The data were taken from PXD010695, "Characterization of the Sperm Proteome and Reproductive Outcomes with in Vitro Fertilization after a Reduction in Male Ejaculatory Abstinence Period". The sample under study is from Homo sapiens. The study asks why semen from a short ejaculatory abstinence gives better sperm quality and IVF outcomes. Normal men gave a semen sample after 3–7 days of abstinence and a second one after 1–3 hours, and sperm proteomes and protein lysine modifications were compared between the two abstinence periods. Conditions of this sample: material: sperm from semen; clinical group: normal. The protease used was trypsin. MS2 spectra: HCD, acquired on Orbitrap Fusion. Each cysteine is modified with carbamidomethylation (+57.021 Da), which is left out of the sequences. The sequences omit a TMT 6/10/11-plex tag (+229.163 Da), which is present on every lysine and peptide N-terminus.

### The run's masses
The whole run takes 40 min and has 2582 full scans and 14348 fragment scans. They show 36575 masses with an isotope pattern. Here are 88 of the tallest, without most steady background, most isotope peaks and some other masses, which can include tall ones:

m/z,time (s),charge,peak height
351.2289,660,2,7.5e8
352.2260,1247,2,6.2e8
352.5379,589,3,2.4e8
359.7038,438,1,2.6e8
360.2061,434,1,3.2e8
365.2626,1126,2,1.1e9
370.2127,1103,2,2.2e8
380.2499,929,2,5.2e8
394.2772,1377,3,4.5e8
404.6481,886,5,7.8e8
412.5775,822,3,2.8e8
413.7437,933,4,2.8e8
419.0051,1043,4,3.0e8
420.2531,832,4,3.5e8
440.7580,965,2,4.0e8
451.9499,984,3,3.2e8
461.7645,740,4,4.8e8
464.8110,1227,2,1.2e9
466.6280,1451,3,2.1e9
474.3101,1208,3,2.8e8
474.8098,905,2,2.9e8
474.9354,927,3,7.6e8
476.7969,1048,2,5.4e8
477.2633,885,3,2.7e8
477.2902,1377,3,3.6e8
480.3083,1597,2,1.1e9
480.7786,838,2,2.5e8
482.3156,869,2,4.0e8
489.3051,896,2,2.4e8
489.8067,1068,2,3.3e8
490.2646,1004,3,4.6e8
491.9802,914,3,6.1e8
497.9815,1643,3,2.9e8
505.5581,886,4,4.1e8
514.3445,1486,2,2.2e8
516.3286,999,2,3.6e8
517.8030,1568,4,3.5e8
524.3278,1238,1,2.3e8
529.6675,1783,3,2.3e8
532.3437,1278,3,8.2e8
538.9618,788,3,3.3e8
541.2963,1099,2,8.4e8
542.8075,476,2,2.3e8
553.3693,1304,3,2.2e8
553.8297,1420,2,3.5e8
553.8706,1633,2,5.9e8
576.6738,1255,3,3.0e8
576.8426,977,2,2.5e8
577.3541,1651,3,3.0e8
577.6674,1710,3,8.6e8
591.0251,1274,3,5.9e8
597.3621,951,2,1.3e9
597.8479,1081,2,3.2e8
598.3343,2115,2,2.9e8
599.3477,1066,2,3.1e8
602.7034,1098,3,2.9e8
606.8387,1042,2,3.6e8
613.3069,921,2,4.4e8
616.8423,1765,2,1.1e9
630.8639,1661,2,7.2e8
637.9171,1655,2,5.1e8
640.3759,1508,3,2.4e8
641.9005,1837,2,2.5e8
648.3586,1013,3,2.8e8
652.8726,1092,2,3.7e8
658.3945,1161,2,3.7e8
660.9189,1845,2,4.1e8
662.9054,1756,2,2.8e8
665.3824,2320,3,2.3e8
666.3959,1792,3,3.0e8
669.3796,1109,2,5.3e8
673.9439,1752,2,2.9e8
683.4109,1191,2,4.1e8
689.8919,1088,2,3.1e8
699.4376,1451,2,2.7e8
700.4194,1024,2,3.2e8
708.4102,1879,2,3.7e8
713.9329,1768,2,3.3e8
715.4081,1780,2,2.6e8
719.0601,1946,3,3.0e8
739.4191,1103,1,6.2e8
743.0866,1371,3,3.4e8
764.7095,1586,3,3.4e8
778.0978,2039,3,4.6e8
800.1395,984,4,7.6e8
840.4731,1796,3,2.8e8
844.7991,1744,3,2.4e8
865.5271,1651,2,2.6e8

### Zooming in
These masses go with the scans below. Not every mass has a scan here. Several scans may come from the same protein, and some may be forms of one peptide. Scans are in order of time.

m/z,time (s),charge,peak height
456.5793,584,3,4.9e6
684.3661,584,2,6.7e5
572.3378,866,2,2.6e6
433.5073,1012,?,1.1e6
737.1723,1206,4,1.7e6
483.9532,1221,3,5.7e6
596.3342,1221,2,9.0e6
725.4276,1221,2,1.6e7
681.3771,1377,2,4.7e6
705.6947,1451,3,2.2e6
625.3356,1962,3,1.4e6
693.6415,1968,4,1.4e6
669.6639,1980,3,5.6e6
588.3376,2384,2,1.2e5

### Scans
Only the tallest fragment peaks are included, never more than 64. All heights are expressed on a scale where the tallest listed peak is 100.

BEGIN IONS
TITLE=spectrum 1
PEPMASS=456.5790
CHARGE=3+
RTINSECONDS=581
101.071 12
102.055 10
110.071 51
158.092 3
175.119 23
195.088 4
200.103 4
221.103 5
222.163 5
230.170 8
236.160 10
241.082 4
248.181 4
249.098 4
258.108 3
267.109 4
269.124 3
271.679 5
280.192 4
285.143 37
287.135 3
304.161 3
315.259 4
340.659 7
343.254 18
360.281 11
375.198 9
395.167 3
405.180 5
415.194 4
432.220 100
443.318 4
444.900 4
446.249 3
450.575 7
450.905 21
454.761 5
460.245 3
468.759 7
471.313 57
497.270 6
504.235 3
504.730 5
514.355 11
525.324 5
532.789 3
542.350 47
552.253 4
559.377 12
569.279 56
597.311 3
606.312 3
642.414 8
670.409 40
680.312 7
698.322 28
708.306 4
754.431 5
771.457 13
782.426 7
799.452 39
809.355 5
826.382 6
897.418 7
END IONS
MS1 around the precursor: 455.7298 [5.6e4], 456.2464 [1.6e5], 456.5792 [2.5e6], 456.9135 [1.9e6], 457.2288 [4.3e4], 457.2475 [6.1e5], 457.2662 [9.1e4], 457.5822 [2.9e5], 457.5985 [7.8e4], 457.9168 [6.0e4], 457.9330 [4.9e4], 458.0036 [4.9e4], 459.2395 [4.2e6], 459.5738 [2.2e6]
Fragment annotation: [(101.071, "immonium Q"), (102.055, "immonium E"), (110.071, "immonium H"), (158.092, "y1-NH3"), (175.119, "y1"), (195.088, "internal HG"), (200.103, "internal QA"), (230.170, "cleaved tag"), (249.098, "internal EH-H2O"), (258.108, "internal QE"), (267.109, "internal EH"), (285.143, "y5++"), (287.135, "y2-NH3"), (304.161, "y2"), (315.259, "a1"), (340.659, "y6-H2O++"), (343.254, "b1"), (375.198, "y3"), (395.167, "internal QEH"), (405.180, "y7-NH3++"), (415.194, "y4-NH3"), (432.220, "y4"), (443.318, "a2"), (450.575, "precursor-H2O+++"), (450.905, "precursor-NH3+++"), (460.245, "b6-NH3++"), (468.759, "b6++"), (471.313, "b2"), (497.270, "b7++"), (504.235, "y9-H2O++"), (504.730, "y9-NH3++"), (514.355, "a3"), (525.324, "b3-NH3"), (532.789, "b8++"), (542.350, "b3"), (552.253, "y5-NH3"), (569.279, "y5"), (597.311, "b9++"), (642.414, "a4"), (670.409, "b4"), (680.312, "y6-H2O"), (698.322, "y6"), (771.457, "a5"), (782.426, "b5-NH3"), (799.452, "b5"), (809.355, "y7-NH3"), (826.382, "y7"), (897.418, "y8")]
First choice: LQAQEHGAER [high]

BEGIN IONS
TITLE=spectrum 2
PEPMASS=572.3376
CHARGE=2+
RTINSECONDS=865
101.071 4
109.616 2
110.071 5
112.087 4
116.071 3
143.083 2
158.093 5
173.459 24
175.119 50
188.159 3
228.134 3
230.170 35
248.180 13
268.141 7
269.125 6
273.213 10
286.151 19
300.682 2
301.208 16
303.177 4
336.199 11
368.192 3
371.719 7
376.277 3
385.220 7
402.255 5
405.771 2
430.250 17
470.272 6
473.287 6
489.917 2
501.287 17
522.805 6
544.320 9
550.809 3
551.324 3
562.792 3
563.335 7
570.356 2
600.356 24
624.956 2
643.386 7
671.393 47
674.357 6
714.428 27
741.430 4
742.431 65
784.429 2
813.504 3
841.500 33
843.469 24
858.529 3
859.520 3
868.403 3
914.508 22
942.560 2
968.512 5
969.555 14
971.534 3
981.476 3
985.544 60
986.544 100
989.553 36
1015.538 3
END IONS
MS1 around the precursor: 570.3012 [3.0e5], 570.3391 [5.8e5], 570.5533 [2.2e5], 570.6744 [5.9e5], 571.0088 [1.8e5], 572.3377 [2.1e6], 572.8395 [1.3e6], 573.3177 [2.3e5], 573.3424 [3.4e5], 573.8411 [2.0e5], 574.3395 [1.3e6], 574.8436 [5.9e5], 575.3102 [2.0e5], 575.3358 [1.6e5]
Fragment annotation: [(101.071, "immonium Q"), (112.087, "immonium R-NH3"), (143.083, "internal AA"), (158.093, "y1-NH3"), (175.119, "y1"), (228.134, "internal VQ"), (230.170, "cleaved tag"), (273.213, "a1"), (286.151, "y2-NH3"), (301.208, "b1"), (303.177, "y2"), (385.220, "y3-NH3"), (402.255, "a2"), (430.250, "b2"), (473.287, "y4"), (501.287, "b3"), (544.320, "y5"), (563.335, "precursor-H2O++"), (600.356, "b4"), (643.386, "y6"), (671.393, "b5"), (714.428, "y7"), (742.431, "b6"), (813.504, "a7"), (841.500, "b7"), (843.469, "y8"), (969.555, "b8")]
First choice: AEAVAAVQR [high]

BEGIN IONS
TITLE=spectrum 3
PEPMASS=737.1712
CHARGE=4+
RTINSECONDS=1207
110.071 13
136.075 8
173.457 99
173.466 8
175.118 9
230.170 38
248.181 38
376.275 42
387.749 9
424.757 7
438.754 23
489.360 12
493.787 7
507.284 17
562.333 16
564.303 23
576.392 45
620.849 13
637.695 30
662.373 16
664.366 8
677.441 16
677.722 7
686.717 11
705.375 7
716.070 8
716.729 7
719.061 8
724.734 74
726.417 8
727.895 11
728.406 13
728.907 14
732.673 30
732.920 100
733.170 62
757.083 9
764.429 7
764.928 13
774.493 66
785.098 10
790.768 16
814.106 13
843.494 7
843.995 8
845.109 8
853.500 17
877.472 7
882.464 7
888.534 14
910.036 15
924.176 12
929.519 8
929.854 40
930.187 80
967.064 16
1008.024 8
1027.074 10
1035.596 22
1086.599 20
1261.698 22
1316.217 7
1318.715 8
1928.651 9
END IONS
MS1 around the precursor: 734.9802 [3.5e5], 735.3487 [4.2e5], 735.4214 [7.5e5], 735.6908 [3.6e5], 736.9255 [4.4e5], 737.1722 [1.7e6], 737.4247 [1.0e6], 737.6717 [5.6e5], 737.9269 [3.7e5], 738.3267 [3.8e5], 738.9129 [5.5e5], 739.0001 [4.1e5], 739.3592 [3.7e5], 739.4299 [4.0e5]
Fragment annotation: [(110.071, "immonium H"), (230.170, "cleaved tag"), (376.275, "y1"), (387.749, "y5++"), (438.754, "b3++"), (489.360, "y2"), (507.284, "b4++"), (562.333, "b8+++"), (564.303, "b5++"), (576.392, "y3"), (620.849, "b6++"), (637.695, "b10+++"), (664.366, "b7++"), (677.441, "y4"), (686.717, "b11+++"), (724.734, "b12+++"), (732.673, "precursor-H2O++++"), (732.920, "precursor-NH3++++"), (733.170, "precursor-NH3++++ iso1"), (757.083, "b13+++"), (774.493, "y5"), (790.768, "b14+++"), (853.500, "y11++"), (888.534, "y6"), (910.036, "y12++"), (967.064, "y13++"), (1027.074, "y14-NH3++"), (1035.596, "y7"), (1086.599, "b12++"), (1261.698, "y9")]
First choice: KCEHNLSKPEFNPTSIK [high]

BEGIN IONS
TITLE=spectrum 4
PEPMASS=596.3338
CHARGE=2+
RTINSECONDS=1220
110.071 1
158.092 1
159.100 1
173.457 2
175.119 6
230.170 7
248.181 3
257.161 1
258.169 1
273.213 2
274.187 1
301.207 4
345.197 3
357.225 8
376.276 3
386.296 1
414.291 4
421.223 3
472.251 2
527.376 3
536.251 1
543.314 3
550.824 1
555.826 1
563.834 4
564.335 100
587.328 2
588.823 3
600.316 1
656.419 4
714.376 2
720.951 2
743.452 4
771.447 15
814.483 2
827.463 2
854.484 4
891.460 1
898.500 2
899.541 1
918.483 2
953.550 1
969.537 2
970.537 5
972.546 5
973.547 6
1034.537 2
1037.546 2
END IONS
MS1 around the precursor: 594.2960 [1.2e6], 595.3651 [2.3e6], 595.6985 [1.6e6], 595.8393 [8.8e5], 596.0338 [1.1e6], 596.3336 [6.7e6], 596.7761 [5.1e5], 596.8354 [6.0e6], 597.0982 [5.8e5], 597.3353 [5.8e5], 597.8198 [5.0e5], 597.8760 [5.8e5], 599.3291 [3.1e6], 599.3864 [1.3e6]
Fragment annotation: [(158.092, "y1-NH3"), (175.119, "y1"), (230.170, "cleaved tag"), (257.161, "y2-NH3"), (273.213, "a1"), (274.187, "y2"), (301.207, "b1"), (357.225, "y3-CH4SO"), (386.296, "a2"), (414.291, "b2"), (421.223, "y3"), (472.251, "y4-CH4SO"), (527.376, "b3"), (536.251, "y4"), (564.335, "precursor-CH4SO++"), (587.328, "precursor-H2O++"), (656.419, "b4"), (714.376, "y6-CH4SO"), (743.452, "a5"), (771.447, "b5"), (827.463, "y7-CH4SO"), (854.484, "b6-CH4SO"), (891.460, "y7"), (918.483, "b6"), (953.550, "b7-CH4SO")]
First choice: AILEDM[Oxidation]VR [high]

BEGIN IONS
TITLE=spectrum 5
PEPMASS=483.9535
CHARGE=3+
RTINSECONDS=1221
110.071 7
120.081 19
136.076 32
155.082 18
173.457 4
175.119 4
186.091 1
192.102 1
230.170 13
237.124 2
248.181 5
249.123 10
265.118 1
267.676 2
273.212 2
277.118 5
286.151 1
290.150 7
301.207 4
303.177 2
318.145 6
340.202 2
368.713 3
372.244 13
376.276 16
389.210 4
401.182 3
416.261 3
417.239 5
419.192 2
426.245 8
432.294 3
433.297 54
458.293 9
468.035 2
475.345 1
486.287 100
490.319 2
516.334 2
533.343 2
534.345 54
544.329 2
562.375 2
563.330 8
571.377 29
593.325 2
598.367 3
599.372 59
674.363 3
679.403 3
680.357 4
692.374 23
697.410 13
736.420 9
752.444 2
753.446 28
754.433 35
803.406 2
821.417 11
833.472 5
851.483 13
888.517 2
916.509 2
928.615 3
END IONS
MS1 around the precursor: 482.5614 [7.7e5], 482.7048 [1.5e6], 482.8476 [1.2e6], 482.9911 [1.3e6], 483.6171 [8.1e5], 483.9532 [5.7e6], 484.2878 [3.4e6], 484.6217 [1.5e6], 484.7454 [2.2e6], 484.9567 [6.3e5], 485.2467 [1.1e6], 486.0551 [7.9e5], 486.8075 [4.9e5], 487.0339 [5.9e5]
Fragment annotation: [(136.076, "immonium Y"), (155.082, "internal PG"), (230.170, "cleaved tag"), (237.124, "internal YT-CO"), (265.118, "internal YT"), (267.676, "y3++"), (273.212, "a1"), (301.207, "b1"), (318.145, "internal PGY"), (340.202, "y4-H2O++"), (368.713, "y5-H2O++"), (372.244, "b2"), (376.276, "y1"), (417.239, "y6-H2O++"), (419.192, "internal PGYT"), (426.245, "y6++"), (433.297, "y2"), (458.293, "a3"), (486.287, "b3"), (516.334, "y3-H2O"), (534.345, "y3"), (571.377, "a4"), (599.372, "b4"), (679.403, "b5-NH3"), (697.410, "y4"), (736.420, "b6-NH3"), (753.446, "b6"), (754.433, "y5"), (833.472, "y6-H2O"), (851.483, "y6"), (888.517, "a7"), (916.509, "b7")]
First choice: AANIPGYTGK [high]

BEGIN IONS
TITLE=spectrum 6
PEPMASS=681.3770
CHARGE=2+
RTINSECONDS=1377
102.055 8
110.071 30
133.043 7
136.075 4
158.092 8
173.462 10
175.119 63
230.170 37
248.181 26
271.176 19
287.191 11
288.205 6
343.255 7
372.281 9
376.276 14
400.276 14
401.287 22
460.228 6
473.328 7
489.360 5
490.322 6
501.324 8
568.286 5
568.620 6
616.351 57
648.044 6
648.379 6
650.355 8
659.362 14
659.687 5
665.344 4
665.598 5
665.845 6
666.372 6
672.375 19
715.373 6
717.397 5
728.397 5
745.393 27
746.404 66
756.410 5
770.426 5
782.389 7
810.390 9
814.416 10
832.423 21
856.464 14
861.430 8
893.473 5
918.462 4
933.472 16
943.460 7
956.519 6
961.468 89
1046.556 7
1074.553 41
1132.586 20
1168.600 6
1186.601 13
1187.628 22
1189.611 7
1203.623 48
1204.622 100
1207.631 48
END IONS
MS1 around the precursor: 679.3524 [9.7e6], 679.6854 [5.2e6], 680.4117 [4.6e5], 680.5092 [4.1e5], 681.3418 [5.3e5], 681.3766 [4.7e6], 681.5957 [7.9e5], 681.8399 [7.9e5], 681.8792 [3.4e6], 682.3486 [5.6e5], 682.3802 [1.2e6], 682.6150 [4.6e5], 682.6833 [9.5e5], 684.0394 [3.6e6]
Fragment annotation: [(102.055, "immonium E"), (158.092, "y1-NH3"), (175.119, "y1"), (230.170, "cleaved tag"), (271.176, "y2-NH3"), (287.191, "b1"), (288.205, "y2"), (372.281, "a2"), (400.276, "b2"), (401.287, "y3"), (473.328, "a3"), (501.324, "b3"), (616.351, "b4"), (672.375, "precursor-H2O++"), (717.397, "a5"), (728.397, "y6-H2O"), (745.393, "b5"), (746.404, "y6"), (814.416, "b6-H2O"), (832.423, "b6"), (861.430, "y7"), (933.472, "a7"), (943.460, "b7-H2O"), (961.468, "b7"), (1046.556, "a8"), (1074.553, "b8"), (1187.628, "b9")]
First choice: GLTDESEILR [high]

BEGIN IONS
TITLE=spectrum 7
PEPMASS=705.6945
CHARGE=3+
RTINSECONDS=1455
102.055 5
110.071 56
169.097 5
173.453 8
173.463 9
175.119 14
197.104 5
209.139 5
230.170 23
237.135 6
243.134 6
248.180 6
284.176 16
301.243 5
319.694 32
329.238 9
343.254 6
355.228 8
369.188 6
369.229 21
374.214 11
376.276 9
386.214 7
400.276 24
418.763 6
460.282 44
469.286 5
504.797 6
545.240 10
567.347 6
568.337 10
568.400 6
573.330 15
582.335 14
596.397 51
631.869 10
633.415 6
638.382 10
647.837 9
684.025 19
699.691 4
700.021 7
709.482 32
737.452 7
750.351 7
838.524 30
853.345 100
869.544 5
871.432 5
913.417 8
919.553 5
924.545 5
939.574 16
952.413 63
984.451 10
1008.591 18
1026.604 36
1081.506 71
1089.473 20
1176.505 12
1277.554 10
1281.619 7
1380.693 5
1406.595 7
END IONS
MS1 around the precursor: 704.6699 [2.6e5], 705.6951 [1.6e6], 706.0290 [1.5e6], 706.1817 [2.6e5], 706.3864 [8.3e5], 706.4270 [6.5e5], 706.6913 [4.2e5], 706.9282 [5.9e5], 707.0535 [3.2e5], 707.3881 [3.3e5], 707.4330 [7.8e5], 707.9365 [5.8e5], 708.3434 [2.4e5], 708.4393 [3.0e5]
Fragment annotation: [(102.055, "immonium E"), (110.071, "immonium H"), (169.097, "internal AP"), (175.119, "y1"), (209.139, "internal HV-CO"), (230.170, "cleaved tag"), (237.135, "internal HV"), (243.134, "internal LE"), (301.243, "a1"), (329.238, "b1"), (369.188, "y3-NH3"), (386.214, "y3"), (400.276, "b2"), (545.240, "y8++"), (568.400, "a4"), (573.330, "b9-H2O++"), (582.335, "b9++"), (596.397, "b4"), (631.869, "b10++"), (699.691, "precursor-H2O+++"), (700.021, "precursor-NH3+++"), (709.482, "b5"), (838.524, "b6"), (853.345, "y6"), (939.574, "b7"), (952.413, "y7"), (1008.591, "b8-H2O"), (1026.604, "b8"), (1089.473, "y8"), (1176.505, "y9"), (1277.554, "y10"), (1406.595, "y11")]
First choice: VAPVLETSHVFCCPNR [high]

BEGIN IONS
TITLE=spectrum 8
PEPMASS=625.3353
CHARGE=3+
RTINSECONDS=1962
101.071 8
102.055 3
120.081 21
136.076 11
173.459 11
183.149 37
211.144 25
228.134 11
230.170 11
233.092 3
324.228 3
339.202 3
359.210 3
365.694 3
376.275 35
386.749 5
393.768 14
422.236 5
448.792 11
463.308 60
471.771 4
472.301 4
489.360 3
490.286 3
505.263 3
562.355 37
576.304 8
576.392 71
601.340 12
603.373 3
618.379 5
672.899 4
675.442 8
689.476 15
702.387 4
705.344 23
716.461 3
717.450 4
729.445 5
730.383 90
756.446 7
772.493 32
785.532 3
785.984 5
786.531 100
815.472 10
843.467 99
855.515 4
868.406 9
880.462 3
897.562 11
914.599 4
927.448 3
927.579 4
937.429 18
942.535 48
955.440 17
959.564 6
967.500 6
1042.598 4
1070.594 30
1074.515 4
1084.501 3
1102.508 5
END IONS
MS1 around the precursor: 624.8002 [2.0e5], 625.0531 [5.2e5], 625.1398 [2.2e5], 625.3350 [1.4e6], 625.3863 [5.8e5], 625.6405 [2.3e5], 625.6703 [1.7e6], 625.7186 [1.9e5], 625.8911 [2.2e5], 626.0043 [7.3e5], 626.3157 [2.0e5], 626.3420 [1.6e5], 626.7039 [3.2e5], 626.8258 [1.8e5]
Fragment annotation: [(102.055, "immonium E"), (120.081, "immonium F"), (136.076, "immonium Y"), (230.170, "cleaved tag"), (376.275, "y1"), (386.749, "y4++"), (505.263, "b3"), (562.355, "y2"), (576.304, "b4"), (675.442, "y3"), (705.344, "b5"), (772.493, "y4"), (868.406, "b6"), (927.448, "a7"), (937.429, "b7-H2O"), (955.440, "b7"), (1074.515, "a8"), (1084.501, "b8-H2O"), (1102.508, "b8")]
First choice: GMSAEYSFPIWK [high]

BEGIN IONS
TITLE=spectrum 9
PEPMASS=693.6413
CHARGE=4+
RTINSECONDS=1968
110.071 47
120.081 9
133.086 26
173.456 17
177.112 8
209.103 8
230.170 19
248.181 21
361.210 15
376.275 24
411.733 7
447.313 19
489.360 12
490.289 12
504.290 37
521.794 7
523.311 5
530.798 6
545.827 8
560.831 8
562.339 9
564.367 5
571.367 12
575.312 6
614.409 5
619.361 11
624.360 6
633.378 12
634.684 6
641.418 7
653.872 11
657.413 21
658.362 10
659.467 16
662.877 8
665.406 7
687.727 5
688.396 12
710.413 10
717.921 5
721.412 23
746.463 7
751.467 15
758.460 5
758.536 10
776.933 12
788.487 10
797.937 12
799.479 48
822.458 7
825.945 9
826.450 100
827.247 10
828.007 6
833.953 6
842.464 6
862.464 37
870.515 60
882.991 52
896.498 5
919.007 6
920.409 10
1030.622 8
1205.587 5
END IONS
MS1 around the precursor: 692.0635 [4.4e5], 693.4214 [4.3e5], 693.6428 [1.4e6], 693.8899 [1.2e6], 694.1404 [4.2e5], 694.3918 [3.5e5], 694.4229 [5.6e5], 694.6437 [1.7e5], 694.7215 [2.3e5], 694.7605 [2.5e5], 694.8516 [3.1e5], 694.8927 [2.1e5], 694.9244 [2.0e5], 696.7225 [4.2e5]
Fragment annotation: [(110.071, "immonium H"), (120.081, "immonium F"), (230.170, "cleaved tag"), (361.210, "y4++"), (376.275, "y1"), (411.733, "y5++"), (523.311, "y2"), (545.827, "b8++"), (614.409, "b4"), (619.361, "b9++"), (624.360, "y3"), (653.872, "b10-H2O++"), (657.413, "y4-CH4SO"), (662.877, "b10++"), (710.413, "b11-H2O++"), (721.412, "y4"), (751.467, "b5"), (758.460, "y5-CH4SO"), (776.933, "b12++"), (822.458, "y5"), (833.953, "b13++"), (862.464, "b14++"), (919.007, "b15++"), (1030.622, "y7-H2O")]
First choice: GITLHPELFSIDNGLLTPTM[Oxidation]K [high]

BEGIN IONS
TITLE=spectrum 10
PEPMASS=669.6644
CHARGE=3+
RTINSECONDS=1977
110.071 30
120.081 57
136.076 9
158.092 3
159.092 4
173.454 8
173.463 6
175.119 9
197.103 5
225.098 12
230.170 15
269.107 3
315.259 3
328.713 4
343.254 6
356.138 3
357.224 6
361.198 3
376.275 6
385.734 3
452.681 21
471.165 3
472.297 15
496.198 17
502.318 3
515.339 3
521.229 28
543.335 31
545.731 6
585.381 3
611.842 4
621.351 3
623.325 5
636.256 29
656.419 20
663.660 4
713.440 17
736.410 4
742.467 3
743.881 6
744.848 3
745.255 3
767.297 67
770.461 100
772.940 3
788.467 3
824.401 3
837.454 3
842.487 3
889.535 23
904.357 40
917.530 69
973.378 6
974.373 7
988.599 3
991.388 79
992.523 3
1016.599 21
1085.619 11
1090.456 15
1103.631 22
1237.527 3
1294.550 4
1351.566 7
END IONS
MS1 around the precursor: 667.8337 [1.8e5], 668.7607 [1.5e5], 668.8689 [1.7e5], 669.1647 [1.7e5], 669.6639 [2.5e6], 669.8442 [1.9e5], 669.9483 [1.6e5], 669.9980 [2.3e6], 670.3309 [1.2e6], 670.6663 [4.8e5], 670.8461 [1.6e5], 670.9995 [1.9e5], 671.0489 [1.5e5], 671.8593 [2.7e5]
Fragment annotation: [(110.071, "immonium H"), (120.081, "immonium F"), (158.092, "y1-NH3"), (159.092, "immonium W"), (175.119, "y1"), (197.103, "internal SH-CO"), (225.098, "internal SH"), (230.170, "cleaved tag"), (269.107, "internal HM"), (315.259, "a1"), (343.254, "b1"), (356.138, "internal SHM"), (361.198, "y2"), (452.681, "y6++"), (471.165, "internal SHMD"), (472.297, "b2"), (496.198, "y7++"), (515.339, "a3"), (521.229, "y3"), (543.335, "b3"), (545.731, "y8++"), (611.842, "b10-H2O++"), (636.256, "y4"), (656.419, "b4"), (663.660, "precursor-H2O+++"), (713.440, "b5"), (742.467, "a6"), (743.881, "b12++"), (767.297, "y5"), (770.461, "b6"), (889.535, "a7"), (904.357, "y6"), (917.530, "b7"), (973.378, "y7-H2O"), (974.373, "y7-H2O iso1"), (988.599, "a8"), (991.388, "y7"), (1016.599, "b8"), (1085.619, "b9-H2O"), (1090.456, "y8"), (1103.631, "b9"), (1237.527, "y9"), (1294.550, "y10"), (1351.566, "y11")]
First choice: IEALGGFVSHMDCWR [high]

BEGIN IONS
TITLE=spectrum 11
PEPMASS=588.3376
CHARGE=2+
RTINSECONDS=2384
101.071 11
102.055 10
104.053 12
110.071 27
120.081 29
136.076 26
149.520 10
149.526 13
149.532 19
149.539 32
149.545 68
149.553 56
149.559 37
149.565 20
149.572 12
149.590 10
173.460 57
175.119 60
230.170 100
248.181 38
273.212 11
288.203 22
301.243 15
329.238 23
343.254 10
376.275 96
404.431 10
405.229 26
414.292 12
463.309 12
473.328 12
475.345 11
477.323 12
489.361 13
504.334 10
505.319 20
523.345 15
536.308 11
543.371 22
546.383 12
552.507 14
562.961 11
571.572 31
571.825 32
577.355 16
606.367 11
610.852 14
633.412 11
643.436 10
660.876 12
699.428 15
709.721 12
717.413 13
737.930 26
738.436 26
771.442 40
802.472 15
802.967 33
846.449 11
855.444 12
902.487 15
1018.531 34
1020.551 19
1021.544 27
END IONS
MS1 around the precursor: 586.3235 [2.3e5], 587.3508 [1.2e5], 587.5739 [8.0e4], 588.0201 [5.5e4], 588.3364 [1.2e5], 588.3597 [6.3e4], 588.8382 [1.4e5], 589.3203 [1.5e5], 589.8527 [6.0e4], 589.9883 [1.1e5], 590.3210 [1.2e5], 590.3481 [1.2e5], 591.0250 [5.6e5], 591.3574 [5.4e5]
Relative to scan 4, this peptide measures about 15.99 Da lighter. Shared peaks include that scan's b2, b5 and y1. Shifted by that mass: that scan's b6 to 902.487, y3 to 405.229.
Fragment annotation: [(102.055, "immonium E"), (104.053, "immonium M"), (175.119, "y1"), (230.170, "cleaved tag"), (273.212, "a1"), (405.229, "y3"), (414.292, "b2"), (771.442, "b5"), (902.487, "b6")]
First choice: AILEDMVR [fairly high]

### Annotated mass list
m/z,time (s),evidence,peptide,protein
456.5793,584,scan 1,LQAQEHGAER,RABEP2
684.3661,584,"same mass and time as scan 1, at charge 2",LQAQEHGAER,RABEP2
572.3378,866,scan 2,AEAVAAVQR,RABEP2
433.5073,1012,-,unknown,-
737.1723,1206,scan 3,KCEHNLSKPEFNPTSIK,DCTN4
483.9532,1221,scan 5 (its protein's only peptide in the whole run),AANIPGYTGK,SPMIP7 (rests on one peptide)
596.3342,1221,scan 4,AILEDM[Oxidation]VR,ACSL1 (or a close relative)
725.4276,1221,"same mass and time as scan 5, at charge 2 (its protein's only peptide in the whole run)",AANIPGYTGK,SPMIP7 (rests on one peptide)
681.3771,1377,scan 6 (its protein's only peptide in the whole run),GLTDESEILR,HID1 (rests on one peptide)
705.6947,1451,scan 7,VAPVLETSHVFCCPNR,ELP2
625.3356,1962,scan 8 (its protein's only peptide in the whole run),GMSAEYSFPIWK,SAMM50 (rests on one peptide)
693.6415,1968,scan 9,GITLHPELFSIDNGLLTPTM[Oxidation]K,ACSL1
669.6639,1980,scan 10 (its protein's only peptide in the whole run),IEALGGFVSHMDCWR,PPM1F (rests on one peptide)
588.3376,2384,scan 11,AILEDMVR,ACSL1 (or a close relative)

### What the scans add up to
- Scans 1 and 2: 2 peptides of Rab GTPase-binding effector protein 2 (RABEP2, Q9H5N1). These scans cover residues 69-77 and 432-441 of its 569 residues.
- Scans 4, 9 and 11: 2 peptides of Long-chain-fatty-acid--CoA ligase 1 (ACSL1, P33121). These scans cover residues 633-640 and 655-675 of its 698 residues. 1 of the peptides could also come from a close relative.